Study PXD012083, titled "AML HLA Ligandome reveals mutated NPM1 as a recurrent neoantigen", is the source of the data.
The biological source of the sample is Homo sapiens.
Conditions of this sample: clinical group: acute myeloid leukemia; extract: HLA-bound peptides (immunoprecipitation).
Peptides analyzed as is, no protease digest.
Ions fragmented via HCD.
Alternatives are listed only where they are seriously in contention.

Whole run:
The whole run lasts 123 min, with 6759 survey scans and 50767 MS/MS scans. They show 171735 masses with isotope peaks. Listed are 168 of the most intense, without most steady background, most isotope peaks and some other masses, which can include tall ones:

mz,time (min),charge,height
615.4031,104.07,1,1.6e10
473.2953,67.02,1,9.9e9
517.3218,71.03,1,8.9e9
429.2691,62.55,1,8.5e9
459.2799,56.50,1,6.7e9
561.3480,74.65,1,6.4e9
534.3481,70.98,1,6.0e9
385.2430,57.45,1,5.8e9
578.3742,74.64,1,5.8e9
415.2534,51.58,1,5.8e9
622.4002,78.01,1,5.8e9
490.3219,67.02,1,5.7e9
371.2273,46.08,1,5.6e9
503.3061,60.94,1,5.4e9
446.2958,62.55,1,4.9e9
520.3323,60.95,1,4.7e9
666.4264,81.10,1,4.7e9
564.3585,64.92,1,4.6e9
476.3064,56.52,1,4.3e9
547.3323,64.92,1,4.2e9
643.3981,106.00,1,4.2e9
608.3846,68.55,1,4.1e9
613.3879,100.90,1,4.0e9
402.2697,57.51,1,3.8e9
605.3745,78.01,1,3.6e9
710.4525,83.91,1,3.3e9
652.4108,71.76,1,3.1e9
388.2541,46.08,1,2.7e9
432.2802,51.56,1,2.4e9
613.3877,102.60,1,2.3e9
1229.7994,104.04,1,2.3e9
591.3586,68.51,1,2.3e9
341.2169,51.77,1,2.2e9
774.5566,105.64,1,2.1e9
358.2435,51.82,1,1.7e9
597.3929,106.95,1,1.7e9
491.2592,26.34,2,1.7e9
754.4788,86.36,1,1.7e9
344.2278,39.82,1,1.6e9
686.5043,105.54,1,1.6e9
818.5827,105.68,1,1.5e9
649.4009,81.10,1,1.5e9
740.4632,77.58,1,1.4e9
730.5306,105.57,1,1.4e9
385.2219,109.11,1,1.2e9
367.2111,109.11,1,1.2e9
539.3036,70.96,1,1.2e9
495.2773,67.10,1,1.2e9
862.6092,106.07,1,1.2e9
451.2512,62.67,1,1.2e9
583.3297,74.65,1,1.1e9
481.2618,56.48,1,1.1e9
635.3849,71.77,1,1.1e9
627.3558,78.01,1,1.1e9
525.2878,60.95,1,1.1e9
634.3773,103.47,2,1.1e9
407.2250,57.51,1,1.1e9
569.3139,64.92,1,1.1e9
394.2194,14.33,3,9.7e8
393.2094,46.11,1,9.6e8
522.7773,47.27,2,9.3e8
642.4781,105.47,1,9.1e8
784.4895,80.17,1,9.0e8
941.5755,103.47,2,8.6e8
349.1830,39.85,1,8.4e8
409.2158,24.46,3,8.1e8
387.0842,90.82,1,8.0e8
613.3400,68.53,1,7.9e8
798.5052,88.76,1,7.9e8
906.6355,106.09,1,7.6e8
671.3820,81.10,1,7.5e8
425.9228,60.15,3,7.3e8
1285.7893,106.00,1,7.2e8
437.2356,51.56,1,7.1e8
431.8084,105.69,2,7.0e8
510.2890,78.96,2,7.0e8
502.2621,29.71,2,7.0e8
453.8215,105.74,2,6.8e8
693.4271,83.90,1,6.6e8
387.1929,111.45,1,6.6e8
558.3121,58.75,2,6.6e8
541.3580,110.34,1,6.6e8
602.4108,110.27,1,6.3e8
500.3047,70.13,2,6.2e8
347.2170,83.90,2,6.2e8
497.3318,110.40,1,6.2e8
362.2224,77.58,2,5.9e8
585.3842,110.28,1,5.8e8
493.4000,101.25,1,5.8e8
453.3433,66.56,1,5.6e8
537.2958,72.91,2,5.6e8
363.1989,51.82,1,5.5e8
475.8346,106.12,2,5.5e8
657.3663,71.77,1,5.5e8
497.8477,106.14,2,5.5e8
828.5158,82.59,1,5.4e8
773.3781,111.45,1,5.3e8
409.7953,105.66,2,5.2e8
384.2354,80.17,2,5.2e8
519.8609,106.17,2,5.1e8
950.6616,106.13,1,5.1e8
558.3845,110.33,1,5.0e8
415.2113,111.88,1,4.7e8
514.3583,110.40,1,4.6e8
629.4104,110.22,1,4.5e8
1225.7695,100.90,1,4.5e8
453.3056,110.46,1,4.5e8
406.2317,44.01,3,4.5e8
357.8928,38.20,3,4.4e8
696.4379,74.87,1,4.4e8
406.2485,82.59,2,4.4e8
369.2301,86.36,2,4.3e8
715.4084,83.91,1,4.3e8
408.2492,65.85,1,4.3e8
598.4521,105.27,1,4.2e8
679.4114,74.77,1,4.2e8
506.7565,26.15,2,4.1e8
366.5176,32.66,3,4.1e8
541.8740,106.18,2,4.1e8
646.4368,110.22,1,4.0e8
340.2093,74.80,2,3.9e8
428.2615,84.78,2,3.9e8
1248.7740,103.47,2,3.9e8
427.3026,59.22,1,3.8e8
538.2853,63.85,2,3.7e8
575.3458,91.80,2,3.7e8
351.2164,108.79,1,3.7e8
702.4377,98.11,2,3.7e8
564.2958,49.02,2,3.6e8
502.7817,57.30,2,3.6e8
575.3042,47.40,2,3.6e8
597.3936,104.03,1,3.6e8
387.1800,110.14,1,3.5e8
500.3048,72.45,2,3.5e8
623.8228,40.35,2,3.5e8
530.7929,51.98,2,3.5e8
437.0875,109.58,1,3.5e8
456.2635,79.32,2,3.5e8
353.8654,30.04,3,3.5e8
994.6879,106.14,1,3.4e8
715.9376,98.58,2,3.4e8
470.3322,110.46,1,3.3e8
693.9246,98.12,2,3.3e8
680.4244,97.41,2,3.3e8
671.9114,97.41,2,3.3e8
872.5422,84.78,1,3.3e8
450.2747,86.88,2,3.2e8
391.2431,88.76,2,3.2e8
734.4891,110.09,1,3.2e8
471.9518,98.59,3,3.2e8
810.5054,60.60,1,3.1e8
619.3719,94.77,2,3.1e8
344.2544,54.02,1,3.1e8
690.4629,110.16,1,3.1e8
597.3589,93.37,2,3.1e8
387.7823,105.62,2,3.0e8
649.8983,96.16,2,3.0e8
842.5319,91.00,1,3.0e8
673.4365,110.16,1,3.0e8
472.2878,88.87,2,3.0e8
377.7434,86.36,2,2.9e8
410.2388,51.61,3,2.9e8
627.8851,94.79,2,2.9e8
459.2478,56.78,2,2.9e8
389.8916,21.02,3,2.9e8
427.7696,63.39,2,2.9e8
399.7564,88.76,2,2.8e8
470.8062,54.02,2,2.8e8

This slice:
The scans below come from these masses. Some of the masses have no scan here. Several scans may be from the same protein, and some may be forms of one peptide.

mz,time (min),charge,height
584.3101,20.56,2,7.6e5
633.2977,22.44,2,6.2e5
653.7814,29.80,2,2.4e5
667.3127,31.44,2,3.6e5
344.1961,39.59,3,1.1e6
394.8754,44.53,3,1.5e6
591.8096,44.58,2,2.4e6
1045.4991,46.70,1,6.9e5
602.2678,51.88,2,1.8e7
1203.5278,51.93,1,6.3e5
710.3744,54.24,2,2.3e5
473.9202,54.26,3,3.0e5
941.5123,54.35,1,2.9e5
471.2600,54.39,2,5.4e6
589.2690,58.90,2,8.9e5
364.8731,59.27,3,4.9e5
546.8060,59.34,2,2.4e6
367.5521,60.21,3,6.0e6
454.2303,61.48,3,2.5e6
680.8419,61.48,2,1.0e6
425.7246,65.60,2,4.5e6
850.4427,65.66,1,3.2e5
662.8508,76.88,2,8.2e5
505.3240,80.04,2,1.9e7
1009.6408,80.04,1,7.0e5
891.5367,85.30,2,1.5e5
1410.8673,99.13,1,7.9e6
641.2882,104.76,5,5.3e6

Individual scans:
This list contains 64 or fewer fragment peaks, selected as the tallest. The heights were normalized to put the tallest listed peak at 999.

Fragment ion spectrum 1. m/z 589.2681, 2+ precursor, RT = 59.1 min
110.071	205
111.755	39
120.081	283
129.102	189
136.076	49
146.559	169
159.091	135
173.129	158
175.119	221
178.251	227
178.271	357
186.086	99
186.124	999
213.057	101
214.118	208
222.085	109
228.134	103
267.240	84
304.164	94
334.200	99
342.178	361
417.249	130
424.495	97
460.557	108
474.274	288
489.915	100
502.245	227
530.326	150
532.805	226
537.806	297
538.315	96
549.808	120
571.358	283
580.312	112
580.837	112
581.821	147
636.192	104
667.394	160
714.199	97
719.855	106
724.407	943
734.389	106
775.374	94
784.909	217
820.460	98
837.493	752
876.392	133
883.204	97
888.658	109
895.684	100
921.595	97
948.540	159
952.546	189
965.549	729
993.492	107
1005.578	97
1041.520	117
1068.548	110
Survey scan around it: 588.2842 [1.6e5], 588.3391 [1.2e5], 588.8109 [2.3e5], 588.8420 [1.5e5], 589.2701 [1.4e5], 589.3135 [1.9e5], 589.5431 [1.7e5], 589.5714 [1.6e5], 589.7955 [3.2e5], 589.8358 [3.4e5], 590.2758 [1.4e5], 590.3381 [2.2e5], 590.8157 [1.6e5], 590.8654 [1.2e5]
Annotated peaks: no ion series assigned
Candidate: not identified
A peptide near this m/z would explain some peaks: NVQLGHILER, charge 2, m/z 589.84; its peaks: y1 (175.119), b2 (214.118), y2 (304.164), b3 (342.178), y4 (530.326), y6 (724.407), y7 (837.493), y8 (965.549)

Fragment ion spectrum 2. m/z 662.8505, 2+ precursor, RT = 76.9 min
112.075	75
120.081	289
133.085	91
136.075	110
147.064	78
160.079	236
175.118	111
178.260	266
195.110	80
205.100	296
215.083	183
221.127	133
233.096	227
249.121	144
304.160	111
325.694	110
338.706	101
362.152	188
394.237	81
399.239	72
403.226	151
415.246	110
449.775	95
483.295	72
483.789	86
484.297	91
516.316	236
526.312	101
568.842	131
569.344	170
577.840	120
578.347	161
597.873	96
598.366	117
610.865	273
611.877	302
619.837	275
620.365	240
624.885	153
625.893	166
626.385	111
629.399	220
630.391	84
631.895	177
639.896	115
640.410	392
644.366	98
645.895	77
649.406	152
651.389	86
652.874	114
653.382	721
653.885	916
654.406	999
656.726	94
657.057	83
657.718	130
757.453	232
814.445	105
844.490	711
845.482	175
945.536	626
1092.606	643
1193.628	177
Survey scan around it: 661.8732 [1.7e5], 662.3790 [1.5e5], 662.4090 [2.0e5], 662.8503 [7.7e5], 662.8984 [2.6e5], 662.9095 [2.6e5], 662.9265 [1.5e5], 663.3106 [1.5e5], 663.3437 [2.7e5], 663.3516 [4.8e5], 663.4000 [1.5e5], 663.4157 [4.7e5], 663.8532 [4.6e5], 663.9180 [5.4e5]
Annotated peaks: y1 (175.118), y2 (304.160), y3 (403.226), y4 (516.316), y5 (629.399), y6 (757.453), y7 (844.490), y8 (945.536), y9 (1092.606), b2 (233.096), b2-H2O (215.083), b3-H2O (362.152), a2 (205.100), F immonium (120.081)
Candidate: MTFTSQLIVER
P(correct): 0.99
Alternative assignments: none found

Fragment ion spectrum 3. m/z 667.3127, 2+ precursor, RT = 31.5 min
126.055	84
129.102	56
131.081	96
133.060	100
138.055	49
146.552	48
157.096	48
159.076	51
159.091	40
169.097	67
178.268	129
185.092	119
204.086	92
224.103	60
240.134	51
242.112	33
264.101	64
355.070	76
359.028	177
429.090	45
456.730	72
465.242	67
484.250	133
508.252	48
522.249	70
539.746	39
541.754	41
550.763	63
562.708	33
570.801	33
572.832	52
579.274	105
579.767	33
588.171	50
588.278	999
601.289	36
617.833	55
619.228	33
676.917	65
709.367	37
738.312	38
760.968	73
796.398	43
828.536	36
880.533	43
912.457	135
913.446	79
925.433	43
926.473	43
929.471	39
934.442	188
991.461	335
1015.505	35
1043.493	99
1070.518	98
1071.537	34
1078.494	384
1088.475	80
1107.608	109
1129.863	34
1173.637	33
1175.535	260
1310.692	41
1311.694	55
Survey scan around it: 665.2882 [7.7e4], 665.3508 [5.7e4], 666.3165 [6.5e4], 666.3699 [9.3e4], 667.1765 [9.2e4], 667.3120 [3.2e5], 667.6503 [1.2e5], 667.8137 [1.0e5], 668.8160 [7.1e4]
Annotated peaks: y2 (133.060), y3 (264.101), y8 (738.312), y10 (934.442), y11 (991.461), y12 (1078.494), y12^2 (539.746), y13 (1175.535), y13^2 (588.278), b2 (159.076), b10 (926.473), b12 (1070.518), b13^2 (601.289), y13-H2O^2 (579.274), y13-NH3^2 (579.767), a2 (131.081), int(PS-CO) (157.096), int(AP) (169.097), int(PS) (185.092), int(PSG-H2O) (224.103), int(PSG) (242.112)
Candidate: SAPSGPVRSSSGMGG
P(correct): 0.99
Alternative assignments: none found

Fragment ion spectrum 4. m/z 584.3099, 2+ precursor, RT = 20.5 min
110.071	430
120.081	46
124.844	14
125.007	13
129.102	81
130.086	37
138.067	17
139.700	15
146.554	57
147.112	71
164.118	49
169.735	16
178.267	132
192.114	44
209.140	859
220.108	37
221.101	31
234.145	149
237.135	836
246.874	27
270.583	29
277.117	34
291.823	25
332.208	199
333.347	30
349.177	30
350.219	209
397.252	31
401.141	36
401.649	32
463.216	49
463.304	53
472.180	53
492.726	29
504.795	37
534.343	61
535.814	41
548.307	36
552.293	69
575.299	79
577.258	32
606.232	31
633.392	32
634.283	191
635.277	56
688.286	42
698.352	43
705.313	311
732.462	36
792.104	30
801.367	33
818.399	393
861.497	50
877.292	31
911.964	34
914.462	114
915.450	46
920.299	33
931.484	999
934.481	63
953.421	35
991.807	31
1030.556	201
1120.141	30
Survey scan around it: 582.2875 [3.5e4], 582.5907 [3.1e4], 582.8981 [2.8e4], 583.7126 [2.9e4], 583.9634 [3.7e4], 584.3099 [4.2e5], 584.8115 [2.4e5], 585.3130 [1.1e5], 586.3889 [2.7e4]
Annotated peaks: y1 (147.112), y2 (234.145), y3 (349.177), y4 (463.216), y5 (577.258), y6 (634.283), y7 (705.313), y8 (818.399), y9 (931.484), y10 (1030.556), b2 (237.135), b3 (350.219), b4 (463.304), b5 (534.343), b9 (934.481), y1-H2O (129.102), y1-NH3 (130.086), y7-NH3 (688.286), y8-NH3 (801.367), y9-NH3 (914.462), b3-H2O (332.208), a2 (209.140), p-H2O^2 (575.299), int(GNND) (401.141), H immonium (110.071)
Candidate: HVIIAGNNDSK
P(correct): 0.99
Alternative assignments: none found

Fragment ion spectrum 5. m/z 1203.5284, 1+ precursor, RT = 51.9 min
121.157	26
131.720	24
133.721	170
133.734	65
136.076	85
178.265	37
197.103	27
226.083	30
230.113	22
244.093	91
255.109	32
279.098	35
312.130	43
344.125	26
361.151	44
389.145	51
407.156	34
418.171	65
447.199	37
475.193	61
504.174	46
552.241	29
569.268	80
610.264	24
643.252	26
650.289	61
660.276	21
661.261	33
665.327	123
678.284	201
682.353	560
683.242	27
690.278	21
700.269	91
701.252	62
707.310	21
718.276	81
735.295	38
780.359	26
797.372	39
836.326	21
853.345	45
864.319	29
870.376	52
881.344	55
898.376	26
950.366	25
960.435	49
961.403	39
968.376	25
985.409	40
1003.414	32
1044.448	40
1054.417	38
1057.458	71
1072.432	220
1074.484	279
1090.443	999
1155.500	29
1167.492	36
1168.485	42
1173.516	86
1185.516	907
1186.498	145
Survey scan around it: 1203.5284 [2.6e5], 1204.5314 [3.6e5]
Annotated peaks: y6 (682.353), y7 (797.372), y8 (960.435), y9 (1074.484), b2 (244.093), b3 (407.156), b5 (678.284), b7 (898.376), b8 (985.409), b9 (1072.432), y6-NH3 (665.327), y7-NH3 (780.359), y9-NH3 (1057.458), b5-H2O (660.276), b5-NH3 (661.261), b6-NH3 (718.276), b7-NH3 (881.344), b8-NH3 (968.376), b9-H2O (1054.417), a5 (650.289), a7 (870.376), p-H2O (1185.516), p-NH3 (1186.498), int(YD) (279.098), Y immonium (136.076)
Candidate: ENYDRGYSSL
P(correct): 0.99
Alternative assignments: none found

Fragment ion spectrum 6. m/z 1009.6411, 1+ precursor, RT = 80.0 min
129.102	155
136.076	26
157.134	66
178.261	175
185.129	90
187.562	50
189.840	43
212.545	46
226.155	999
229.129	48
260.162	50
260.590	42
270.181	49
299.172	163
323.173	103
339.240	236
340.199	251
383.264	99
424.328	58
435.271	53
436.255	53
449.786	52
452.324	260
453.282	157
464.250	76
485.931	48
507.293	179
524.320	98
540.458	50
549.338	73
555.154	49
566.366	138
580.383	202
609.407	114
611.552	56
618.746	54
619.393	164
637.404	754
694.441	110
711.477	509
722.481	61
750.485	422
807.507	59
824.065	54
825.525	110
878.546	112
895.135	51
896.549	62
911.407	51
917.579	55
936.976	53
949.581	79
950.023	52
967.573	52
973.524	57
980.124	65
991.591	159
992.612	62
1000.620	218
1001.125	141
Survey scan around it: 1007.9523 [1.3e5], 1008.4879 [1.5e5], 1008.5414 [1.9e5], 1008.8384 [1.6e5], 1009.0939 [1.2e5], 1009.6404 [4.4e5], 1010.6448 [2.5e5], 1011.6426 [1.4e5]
Annotated peaks: y2 (260.162), y6 (711.477), y7 (825.525), b2 (185.129), b3 (299.172), b5 (524.320), b6 (637.404), b7 (750.485), b8 (878.546), b5-NH3 (507.293), b6-H2O (619.393), a2 (157.134), a6 (609.407), p-NH3 (992.612), int(PKL) (339.240), int(NPK) (340.199), int(PKLL) (452.324), int(INPK) (453.282), int(PKLLQ) (580.383)
Candidate: AINPKLLQL
P(correct): 0.99
Alternative assignments: none found

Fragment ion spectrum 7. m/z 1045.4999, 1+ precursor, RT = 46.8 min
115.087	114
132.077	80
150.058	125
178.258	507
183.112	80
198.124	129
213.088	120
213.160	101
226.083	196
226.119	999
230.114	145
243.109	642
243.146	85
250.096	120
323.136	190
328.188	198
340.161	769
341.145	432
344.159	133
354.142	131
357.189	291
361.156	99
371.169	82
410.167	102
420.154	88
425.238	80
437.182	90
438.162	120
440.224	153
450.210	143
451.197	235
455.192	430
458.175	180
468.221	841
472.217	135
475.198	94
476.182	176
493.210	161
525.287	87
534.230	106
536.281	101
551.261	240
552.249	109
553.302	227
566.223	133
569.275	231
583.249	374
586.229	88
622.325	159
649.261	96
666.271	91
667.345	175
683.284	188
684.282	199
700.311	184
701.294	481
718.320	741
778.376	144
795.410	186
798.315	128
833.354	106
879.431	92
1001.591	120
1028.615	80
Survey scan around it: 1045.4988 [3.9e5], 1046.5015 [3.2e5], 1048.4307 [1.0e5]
Annotated peaks: y1 (150.058), y4 (493.210), y6 (718.320), y7 (833.354), b2 (213.160), b3 (328.188), b4 (425.238), b5 (553.302), b6 (667.345), b7 (795.410), y3-H2O (361.156), y4-H2O (475.198), y4-NH3 (476.182), y6-H2O (700.311), y6-NH3 (701.294), b5-NH3 (536.281), b7-NH3 (778.376), b8-NH3 (879.431), int(PQN) (340.161), int(DPQ) (341.145), int(NQT) (344.159), int(QNQ) (371.169), int(DPQN) (455.192), int(PQNQ) (468.221), int(QNQT) (472.217), int(PQNQT) (569.275)
Candidate: IVDPQNQTM
P(correct): 0.99
Alternative assignments: none found

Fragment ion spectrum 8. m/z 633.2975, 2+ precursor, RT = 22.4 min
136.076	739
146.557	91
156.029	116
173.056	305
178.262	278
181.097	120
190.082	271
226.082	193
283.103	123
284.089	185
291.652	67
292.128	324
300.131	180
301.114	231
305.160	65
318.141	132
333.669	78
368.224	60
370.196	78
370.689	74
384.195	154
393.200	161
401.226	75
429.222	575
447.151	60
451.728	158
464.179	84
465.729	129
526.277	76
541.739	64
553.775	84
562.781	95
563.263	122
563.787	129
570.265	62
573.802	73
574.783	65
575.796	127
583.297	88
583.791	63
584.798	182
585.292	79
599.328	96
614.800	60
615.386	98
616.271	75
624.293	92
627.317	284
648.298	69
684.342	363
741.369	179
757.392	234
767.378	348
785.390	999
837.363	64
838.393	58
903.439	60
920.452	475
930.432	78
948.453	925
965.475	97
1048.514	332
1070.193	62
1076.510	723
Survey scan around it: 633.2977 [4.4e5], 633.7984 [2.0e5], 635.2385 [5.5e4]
Annotated peaks: y2 (190.082), y3 (318.141), y8 (837.363), b4 (429.222), b5 (526.277), b6 (627.317), b7 (684.342), b8 (785.390), b8^2 (393.200), b9 (948.453), b10 (1076.510), y2-NH3 (173.056), y3-H2O (300.131), y3-NH3 (301.114), y4-NH3 (464.179), b6-H2O^2 (305.160), b7-H2O^2 (333.669), b8-H2O (767.378), b8-H2O^2 (384.195), b9-H2O (930.432), b9-H2O^2 (465.729), a4 (401.226), a6 (599.328), a8 (757.392), a9 (920.452), a10 (1048.514), p-H2O^2 (624.293), int(YQ) (292.128), int(PTGTYQ) (648.298), Y immonium (136.076)
Candidate: RTGNPTGTYQNG
P(correct): 0.99
Alternative assignments: none found

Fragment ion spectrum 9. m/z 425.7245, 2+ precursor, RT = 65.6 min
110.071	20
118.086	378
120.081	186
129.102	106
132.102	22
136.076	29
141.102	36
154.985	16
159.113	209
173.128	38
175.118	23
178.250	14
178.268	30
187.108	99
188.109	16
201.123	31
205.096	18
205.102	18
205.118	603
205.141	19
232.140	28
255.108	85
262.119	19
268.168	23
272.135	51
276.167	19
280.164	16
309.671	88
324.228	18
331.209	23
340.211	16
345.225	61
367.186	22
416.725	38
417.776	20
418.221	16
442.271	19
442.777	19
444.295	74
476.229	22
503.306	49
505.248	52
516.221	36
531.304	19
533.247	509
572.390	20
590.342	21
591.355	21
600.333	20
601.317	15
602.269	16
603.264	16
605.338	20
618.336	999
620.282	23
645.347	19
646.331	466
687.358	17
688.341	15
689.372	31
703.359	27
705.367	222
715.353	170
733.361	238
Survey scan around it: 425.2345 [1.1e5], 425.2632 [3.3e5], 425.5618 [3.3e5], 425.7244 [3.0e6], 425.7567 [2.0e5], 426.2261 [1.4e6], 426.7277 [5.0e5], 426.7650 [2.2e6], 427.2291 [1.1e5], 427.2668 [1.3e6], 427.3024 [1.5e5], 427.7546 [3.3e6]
Annotated peaks: y1 (118.086), y2 (205.118), b2 (272.135), b4 (476.229), b5 (533.247), b6 (646.331), b7 (733.361), b7^2 (367.186), y2-H2O (187.108), b2-NH3 (255.108), b5-NH3 (516.221), b7-H2O (715.353), a5 (505.248), a6 (618.336), a7 (705.367), int(IS-CO) (173.128), int(IS) (201.123), int(FG) (205.096), int(FGG) (262.119), int(RFGG) (418.221), F immonium (120.081)
Candidate: DRFGGISV
P(correct): 0.85
Alternative assignments: none found

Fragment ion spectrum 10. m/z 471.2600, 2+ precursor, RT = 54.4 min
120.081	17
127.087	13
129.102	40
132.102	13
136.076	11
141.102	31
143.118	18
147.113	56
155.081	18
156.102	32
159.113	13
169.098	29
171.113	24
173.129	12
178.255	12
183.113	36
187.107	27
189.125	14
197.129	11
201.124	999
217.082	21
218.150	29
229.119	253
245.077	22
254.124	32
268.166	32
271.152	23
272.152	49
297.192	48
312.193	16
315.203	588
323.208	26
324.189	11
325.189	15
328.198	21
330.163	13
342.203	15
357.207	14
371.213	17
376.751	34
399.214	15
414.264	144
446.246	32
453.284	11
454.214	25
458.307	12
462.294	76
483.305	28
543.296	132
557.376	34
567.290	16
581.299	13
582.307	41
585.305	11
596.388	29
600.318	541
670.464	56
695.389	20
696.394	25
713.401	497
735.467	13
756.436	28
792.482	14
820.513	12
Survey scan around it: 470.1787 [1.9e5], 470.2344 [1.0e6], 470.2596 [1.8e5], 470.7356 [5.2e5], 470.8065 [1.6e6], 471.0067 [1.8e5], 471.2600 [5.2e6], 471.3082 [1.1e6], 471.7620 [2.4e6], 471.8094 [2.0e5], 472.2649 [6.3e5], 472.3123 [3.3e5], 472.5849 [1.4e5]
Annotated peaks: y1 (147.113), y2 (218.150), y3 (315.203), y4 (446.246), y5 (543.296), y5^2 (272.152), y6 (600.318), y7 (713.401), y7^2 (357.207), b2 (229.119), b3 (342.203), y1-H2O (129.102), y3-H2O (297.192), b3-H2O (324.189), a2 (201.124), int(GP-CO) (127.087), int(PA-CO) (141.102), int(IG-CO) (143.118), int(GP) (155.081), int(PA) (169.098), int(IG) (171.113), int(IGP) (268.166)
Candidate: DIIGPMPAK
P(correct): 0.99
Alternative assignments: none found

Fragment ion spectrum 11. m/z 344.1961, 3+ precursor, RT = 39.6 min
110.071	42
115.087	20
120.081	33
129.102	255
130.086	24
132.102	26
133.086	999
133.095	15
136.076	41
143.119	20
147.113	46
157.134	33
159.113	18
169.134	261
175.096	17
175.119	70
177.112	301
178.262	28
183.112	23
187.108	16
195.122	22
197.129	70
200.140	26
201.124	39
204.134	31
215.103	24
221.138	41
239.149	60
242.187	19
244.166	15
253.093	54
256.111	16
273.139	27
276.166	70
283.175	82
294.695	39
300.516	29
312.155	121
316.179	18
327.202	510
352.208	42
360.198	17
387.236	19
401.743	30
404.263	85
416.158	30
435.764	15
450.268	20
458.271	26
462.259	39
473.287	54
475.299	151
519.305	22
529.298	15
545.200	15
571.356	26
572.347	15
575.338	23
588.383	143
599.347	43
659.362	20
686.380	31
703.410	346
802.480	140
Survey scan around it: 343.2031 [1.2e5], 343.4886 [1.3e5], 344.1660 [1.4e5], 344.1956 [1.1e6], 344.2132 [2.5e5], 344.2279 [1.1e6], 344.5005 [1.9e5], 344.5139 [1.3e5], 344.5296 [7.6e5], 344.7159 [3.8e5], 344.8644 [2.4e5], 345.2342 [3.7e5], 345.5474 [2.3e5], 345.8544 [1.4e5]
Annotated peaks: y1 (175.119), y2 (276.166), y3 (404.263), y4 (475.299), y5 (588.383), y5^2 (294.695), y6 (703.410), y6^2 (352.208), y7 (802.480), y7^2 (401.743), y8^2 (450.268), y8^3 (300.516), y3-NH3 (387.236), y4-NH3 (458.271), y5-NH3 (571.356), y6-NH3 (686.380), int(PVD) (312.155)
Candidate: MPVDIAKTR
P(correct): 0.99
Alternative assignments: none found

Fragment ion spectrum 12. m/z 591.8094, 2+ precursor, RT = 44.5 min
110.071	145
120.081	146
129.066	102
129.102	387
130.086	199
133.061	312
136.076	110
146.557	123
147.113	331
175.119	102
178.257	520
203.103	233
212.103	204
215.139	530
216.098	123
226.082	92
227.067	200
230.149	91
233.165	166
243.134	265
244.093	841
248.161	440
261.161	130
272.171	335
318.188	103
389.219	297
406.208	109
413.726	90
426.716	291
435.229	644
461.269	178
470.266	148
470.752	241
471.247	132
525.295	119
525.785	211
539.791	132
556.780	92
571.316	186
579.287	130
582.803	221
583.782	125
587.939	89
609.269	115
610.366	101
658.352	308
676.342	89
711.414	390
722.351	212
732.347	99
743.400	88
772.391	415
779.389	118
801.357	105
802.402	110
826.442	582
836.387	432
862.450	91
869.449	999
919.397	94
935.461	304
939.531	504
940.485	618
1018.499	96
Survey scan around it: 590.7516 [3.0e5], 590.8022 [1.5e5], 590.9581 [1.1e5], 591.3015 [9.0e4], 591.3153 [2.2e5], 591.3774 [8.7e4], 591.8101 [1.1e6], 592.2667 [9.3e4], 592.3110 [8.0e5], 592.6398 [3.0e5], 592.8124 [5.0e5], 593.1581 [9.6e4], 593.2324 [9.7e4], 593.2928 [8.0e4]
Annotated peaks: y1 (147.113), y2 (248.161), y4 (461.269), y6 (711.414), y7 (826.442), y7^2 (413.726), y8 (939.531), y8^2 (470.266), b2 (244.093), b5 (609.269), b6 (722.351), b7 (836.387), b8 (935.461), y1-H2O (129.102), y1-NH3 (130.086), y2-H2O (230.149), y9-H2O^2 (525.295), y9-NH3^2 (525.785), b2-H2O (226.082), b2-NH3 (227.067), b9-H2O (1018.499), a2 (216.098), p-H2O^2 (582.803), H immonium (110.071)
Candidate: DQLDHLNVTK
P(correct): 0.99
Alternative assignments: none found

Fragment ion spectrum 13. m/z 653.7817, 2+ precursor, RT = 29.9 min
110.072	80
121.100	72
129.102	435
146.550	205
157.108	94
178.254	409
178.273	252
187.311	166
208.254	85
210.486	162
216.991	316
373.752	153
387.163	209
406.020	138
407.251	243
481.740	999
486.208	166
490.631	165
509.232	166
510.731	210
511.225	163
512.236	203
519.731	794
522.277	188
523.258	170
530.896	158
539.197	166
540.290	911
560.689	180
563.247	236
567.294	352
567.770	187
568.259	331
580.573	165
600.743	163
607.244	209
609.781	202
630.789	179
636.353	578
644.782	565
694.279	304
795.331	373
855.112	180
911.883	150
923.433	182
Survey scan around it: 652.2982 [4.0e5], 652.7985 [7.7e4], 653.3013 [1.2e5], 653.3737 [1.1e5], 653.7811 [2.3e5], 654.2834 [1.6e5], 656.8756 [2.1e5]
Annotated peaks: y4 (512.236), b3 (387.163), b5 (607.244), b6 (694.279), b7 (795.331), b8 (923.433), b9^2 (519.731), b10^2 (563.247), b9-H2O^2 (510.731), p-H2O^2 (644.782)
Candidate: RDDGYSTKDSY
P(correct): 0.99
Alternative assignments: none found

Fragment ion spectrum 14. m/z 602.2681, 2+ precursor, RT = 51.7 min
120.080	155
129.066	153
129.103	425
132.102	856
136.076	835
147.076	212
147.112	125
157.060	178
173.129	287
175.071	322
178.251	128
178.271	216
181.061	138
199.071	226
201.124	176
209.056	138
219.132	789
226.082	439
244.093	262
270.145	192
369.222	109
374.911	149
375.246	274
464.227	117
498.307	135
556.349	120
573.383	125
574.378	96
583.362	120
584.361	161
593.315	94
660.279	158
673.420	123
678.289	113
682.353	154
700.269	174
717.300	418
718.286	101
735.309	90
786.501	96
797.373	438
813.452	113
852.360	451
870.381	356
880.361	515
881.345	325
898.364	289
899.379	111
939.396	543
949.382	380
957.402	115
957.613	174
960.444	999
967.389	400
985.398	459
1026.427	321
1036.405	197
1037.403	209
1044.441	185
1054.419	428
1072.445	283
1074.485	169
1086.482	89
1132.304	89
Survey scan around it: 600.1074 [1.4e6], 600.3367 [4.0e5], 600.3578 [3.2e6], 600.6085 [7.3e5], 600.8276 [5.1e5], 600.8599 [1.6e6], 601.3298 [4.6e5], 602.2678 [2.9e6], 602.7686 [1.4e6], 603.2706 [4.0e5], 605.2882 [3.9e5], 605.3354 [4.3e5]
The same neutral mass as scan 5, in a different charge state and at about the same time. The peaks in common include that scan's b5, b7, b8, b9, y6, y7, y8 and y9.
Annotated peaks: y1 (132.102), y2 (219.132), y6 (682.353), y7 (797.373), y8 (960.444), y9 (1074.485), b2 (244.093), b5 (678.289), b6 (735.309), b7 (898.364), b8 (985.398), b9 (1072.445), y2-H2O (201.124), b2-H2O (226.082), b5-H2O (660.279), b6-H2O (717.300), b6-NH3 (718.286), b7-H2O (880.361), b7-NH3 (881.345), b8-H2O (967.389), b9-H2O (1054.419), a8 (957.402), a9 (1044.441), int(SS-CO) (147.076), int(SS-H2O) (157.060), int(SS) (175.071), int(RGYS) (464.227), Y immonium (136.076)
Candidate: ENYDRGYSSL
P(correct): 0.99
Alternative assignments: none found

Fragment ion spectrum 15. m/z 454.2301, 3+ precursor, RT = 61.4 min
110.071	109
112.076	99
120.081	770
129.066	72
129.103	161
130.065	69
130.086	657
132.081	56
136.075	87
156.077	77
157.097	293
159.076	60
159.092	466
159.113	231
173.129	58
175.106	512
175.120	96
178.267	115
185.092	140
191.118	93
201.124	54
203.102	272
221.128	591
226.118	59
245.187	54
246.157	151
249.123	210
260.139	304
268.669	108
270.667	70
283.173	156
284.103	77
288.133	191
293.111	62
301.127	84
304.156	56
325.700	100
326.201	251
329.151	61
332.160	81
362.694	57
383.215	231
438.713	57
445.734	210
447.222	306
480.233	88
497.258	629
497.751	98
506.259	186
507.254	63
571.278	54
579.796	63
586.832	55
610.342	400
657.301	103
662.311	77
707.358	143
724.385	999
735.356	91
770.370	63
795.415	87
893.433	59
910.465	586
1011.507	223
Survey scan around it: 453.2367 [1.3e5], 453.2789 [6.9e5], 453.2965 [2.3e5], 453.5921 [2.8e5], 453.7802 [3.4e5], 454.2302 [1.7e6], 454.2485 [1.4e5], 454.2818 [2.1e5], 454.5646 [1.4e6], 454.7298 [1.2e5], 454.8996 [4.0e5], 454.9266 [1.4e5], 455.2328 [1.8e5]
Annotated peaks: y1 (175.120), y2 (246.157), y3 (383.215), y4 (497.258), y5 (610.342), y6 (724.385), y6^2 (362.694), y7 (910.465), y8 (1011.507), y8^2 (506.259), y9^2 (579.796), b2 (203.102), y4-NH3 (480.233), y6-NH3 (707.358), y7-NH3 (893.433), y7-NH3^2 (447.222), y8-NH3^2 (497.751), y9-NH3^2 (571.278), b2-H2O (185.092), b3-H2O (332.160), a2 (175.106), int(TF-CO) (221.128), int(TF) (249.123), int(TW-CO) (260.139), int(TW) (288.133), int(WN) (301.127), H immonium (110.071), F immonium (120.081), W immonium (159.092)
Candidate: TTFTWNINHAR
P(correct): 0.99
Alternative assignments: none found

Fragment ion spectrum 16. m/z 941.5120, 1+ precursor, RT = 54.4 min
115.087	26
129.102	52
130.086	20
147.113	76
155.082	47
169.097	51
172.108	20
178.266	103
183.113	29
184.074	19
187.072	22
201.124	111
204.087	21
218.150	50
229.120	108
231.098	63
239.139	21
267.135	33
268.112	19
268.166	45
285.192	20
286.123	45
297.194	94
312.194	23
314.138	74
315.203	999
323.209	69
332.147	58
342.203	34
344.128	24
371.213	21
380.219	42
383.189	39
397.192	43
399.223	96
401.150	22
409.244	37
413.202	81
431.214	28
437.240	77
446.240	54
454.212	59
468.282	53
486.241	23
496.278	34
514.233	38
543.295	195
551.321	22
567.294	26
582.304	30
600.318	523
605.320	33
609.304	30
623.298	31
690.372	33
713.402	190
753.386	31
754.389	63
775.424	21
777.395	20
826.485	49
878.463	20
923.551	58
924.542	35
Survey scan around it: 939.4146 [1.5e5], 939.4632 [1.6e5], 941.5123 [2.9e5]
The same neutral mass as scan 10, at another charge and at about the same time. The peaks in common include that scan's b3, y1, y2, y3, y4, y5, y6 and y7.
Annotated peaks: y1 (147.113), y2 (218.150), y3 (315.203), y4 (446.240), y5 (543.295), y6 (600.318), y7 (713.402), y8 (826.485), b2 (229.120), b3 (342.203), b4 (399.223), b5 (496.278), y1-H2O (129.102), y3-H2O (297.194), b6-H2O (609.304), b8-H2O (777.395), a2 (201.124), a5 (468.282), int(GP) (155.082), int(PA) (169.097), int(IGP) (268.166), int(GPM) (286.123), int(PMPA) (397.192)
Candidate: DIIGPMPAK
P(correct): 0.99
Alternative assignments: none found

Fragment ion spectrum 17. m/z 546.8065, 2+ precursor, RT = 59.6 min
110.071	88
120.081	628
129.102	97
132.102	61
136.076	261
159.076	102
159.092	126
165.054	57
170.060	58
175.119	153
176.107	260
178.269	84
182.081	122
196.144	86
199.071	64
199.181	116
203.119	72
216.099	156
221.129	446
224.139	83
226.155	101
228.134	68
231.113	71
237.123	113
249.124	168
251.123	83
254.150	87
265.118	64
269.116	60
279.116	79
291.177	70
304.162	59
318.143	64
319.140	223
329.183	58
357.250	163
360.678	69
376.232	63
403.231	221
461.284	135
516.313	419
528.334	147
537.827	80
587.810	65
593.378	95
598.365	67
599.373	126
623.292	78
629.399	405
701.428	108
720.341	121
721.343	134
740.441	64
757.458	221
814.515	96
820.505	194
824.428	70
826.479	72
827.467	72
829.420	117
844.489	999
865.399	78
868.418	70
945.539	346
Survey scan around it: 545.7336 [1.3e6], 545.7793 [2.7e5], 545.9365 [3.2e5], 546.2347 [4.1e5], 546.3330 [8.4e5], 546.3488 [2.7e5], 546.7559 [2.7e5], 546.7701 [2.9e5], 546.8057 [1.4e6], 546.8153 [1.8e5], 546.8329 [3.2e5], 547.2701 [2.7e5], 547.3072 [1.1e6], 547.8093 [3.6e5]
Against scan 2, this peptide measures about 232.09 Da lighter. Recurring here: that scan's y1, y2, y3, y4, y5, y6, y7 and y8.
Annotated peaks: y1 (175.119), y2 (304.162), y3 (403.231), y4 (516.313), y5 (629.399), y6 (757.458), y7 (844.489), y8 (945.539), b2 (249.124), y7-H2O (826.479), y7-NH3 (827.467), b2-H2O (231.113), b3-H2O (318.143), a2 (221.129), int(SQ) (216.099), int(SQL) (329.183), F immonium (120.081)
Candidate: FTSQLIVER
P(correct): 0.99
Alternative assignments: none found

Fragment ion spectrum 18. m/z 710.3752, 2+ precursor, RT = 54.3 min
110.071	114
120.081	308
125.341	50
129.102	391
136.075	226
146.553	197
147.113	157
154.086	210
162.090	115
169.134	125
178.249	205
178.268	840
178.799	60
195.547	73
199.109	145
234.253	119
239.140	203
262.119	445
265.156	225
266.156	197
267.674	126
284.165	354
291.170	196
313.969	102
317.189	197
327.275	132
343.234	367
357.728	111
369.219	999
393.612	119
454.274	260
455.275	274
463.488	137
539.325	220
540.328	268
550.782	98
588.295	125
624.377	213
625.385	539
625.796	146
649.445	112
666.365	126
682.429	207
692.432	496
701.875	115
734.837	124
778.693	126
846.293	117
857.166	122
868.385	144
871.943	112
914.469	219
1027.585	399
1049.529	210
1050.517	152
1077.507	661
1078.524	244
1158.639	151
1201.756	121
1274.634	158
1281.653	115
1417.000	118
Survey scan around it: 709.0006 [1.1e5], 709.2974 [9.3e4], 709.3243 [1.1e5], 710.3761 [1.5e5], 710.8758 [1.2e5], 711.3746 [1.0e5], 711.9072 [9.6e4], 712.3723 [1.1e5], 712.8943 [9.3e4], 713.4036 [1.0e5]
Annotated peaks: y1 (147.113), y3 (343.234), y10 (1027.585), y11 (1158.639), b2 (262.119), b10 (1077.507), y1-H2O (129.102), p-NH3^2 (701.875), F immonium (120.081)
Candidate: FNMSSSRGPLPVK
P(correct): 0.90
Alternative assignments: none found

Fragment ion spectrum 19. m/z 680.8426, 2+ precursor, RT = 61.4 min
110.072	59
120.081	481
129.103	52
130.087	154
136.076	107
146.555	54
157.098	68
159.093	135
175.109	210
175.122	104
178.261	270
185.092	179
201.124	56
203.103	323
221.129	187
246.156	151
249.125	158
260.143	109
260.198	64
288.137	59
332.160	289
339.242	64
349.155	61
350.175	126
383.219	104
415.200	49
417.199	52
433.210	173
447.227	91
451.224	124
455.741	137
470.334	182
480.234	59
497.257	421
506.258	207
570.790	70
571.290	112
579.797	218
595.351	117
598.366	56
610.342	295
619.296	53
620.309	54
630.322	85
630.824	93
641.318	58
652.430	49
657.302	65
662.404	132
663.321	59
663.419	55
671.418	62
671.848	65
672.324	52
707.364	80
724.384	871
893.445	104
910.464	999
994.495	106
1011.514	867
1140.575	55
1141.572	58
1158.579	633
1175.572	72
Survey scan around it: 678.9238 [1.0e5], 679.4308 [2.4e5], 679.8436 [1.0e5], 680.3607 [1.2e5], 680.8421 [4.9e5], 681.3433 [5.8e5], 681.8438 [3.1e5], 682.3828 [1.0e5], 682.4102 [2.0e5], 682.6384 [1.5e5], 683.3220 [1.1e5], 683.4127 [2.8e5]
Same neutral mass as scan 15, at another charge and at about the same time. Recurring here: that scan's y3, y4, y5, y6, y7, y8, y8^2 and y9^2.
Annotated peaks: y1 (175.122), y2 (246.156), y3 (383.219), y4 (497.257), y5 (610.342), y6 (724.384), y7 (910.464), y7^2 (455.741), y8 (1011.514), y8^2 (506.258), y9 (1158.579), y9^2 (579.797), y10^2 (630.322), b2 (203.103), b3 (350.175), b4 (451.224), y4-NH3 (480.234), y6-NH3 (707.364), y7-NH3 (893.445), y7-NH3^2 (447.227), y8-NH3 (994.495), y9-H2O (1140.575), y9-NH3 (1141.572), y9-H2O^2 (570.790), y9-NH3^2 (571.290), b2-H2O (185.092), b3-H2O (332.160), b4-H2O (433.210), b5-H2O (619.296), a2 (175.109), p-H2O^2 (671.848), p-NH3^2 (672.324), int(TF-CO) (221.129), int(TF) (249.125), int(TW) (288.137), H immonium (110.072), F immonium (120.081), W immonium (159.093), y10^2 isotope (630.824)
Candidate: TTFTWNINHAR
P(correct): 0.99
Alternative assignments: none found

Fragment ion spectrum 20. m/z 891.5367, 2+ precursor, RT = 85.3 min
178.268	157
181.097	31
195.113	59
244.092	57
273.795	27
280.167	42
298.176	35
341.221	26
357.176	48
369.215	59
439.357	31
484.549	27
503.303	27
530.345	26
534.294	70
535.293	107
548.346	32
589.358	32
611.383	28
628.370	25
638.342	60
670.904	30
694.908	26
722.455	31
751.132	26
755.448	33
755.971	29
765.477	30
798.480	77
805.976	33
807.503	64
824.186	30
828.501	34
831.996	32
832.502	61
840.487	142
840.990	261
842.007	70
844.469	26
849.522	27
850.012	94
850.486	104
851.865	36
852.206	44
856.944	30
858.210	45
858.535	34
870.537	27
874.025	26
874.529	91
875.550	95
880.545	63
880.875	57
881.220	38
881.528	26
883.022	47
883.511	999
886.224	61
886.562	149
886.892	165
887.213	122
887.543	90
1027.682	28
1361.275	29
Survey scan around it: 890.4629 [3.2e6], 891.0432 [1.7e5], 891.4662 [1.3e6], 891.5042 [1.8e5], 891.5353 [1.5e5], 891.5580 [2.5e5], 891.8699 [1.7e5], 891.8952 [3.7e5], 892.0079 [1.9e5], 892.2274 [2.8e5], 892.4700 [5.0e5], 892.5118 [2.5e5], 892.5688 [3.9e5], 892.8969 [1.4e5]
Annotated peaks: no ion series assigned
Candidate: none found

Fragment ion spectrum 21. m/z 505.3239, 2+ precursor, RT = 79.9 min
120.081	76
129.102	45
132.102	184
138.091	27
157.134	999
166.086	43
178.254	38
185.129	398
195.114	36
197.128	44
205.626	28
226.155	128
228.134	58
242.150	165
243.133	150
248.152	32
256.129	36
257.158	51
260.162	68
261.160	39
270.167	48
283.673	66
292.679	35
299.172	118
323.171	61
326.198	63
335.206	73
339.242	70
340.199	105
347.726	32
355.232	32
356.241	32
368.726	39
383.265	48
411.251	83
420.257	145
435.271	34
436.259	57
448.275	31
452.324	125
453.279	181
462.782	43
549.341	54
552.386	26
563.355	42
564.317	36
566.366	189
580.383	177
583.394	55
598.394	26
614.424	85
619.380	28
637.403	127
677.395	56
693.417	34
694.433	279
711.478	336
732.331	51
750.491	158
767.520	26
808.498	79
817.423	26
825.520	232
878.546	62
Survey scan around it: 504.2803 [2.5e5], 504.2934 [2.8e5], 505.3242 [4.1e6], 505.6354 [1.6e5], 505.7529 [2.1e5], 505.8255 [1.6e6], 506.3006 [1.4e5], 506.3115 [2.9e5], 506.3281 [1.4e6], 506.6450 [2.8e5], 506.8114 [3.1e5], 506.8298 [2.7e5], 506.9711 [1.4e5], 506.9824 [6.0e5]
The same neutral mass as scan 6, in a different charge state and at about the same time. Shared peaks include scan 6's b2, b3, b6, b7, b8, y2, y6 and y7.
Annotated peaks: y1 (132.102), y2 (260.162), y5 (614.424), y6 (711.478), y6^2 (356.241), y7 (825.520), b2 (185.129), b3 (299.172), b6 (637.403), b7 (750.491), b8 (878.546), y2-H2O (242.150), y2-NH3 (243.133), y3-H2O (355.232), y6-NH3^2 (347.726), y7-NH3 (808.498), a2 (157.134), int(PK) (226.155), int(IN) (228.134), int(PKL) (339.242), int(NPK) (340.199), int(PKLL) (452.324), int(INPK) (453.279), int(PKLLQ) (580.383)
Candidate: AINPKLLQL
P(correct): 0.99
Alternative assignments: none found

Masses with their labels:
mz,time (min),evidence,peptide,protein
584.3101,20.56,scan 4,HVIIAGNNDSK,DHRSX
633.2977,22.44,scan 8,RTGNPTGTYQNG,DDX5
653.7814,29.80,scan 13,RDDGYSTKDSY,RBMX (or a close relative)
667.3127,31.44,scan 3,SAPSGPVRSSSGMGG,RBMX
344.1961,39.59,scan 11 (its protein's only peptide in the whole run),MPVDIAKTR,SLC25A11 (rests on one peptide)
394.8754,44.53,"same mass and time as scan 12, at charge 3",DQLDHLNVTK,MRPL57
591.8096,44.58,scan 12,DQLDHLNVTK,MRPL57
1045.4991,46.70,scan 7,IVDPQNQTM,PRELID1
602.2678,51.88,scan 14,ENYDRGYSSL,DDX5
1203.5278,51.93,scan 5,ENYDRGYSSL,DDX5
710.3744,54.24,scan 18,FNMSSSRGPLPVK,RBMX (or a close relative)
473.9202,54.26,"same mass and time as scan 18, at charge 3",FNMSSSRGPLPVK,RBMX (or a close relative)
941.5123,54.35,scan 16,DIIGPMPAK,GPALPP1
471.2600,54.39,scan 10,DIIGPMPAK,GPALPP1
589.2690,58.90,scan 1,unknown,-
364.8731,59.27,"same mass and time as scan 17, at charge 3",FTSQLIVER,YKT6
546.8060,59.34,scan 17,FTSQLIVER,YKT6
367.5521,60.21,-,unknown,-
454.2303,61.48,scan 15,TTFTWNINHAR,PRELID1
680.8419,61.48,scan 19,TTFTWNINHAR,PRELID1
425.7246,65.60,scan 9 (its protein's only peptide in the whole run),DRFGGISV,NUDT6 (rests on one peptide)
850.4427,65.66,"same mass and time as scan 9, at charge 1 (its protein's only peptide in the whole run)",DRFGGISV,NUDT6 (rests on one peptide)
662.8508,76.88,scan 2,MTFTSQLIVER,YKT6
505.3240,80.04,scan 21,AINPKLLQL,DDX5
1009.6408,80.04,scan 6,AINPKLLQL,DDX5
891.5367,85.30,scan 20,unknown,-
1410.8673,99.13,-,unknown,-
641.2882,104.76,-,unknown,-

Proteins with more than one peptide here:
- Scans 2 and 17: 2 peptides of Synaptobrevin homolog YKT6 (YKT6, O15498). These scans cover residues 40-50 of its 198 residues.
- Scans 3, 13 and 18: 3 peptides of RNA-binding motif protein, X chromosome (RBMX, P38159). These scans cover residues 138-150, 165-179 and 210-220 of its 391 residues. 2 of the peptides could also come from a close relative.
- Scans 5, 6, 8, 14 and 21: 3 peptides of Probable ATP-dependent RNA helicase DDX5 (DDX5, P17844). These scans cover residues 466-474, 512-521 and 559-570 of its 614 residues.
- Scans 7, 15 and 19: 2 peptides of PRELI domain-containing protein 1, mitochondrial (PRELID1, Q9Y255). These scans cover residues 85-104 of its 219 residues.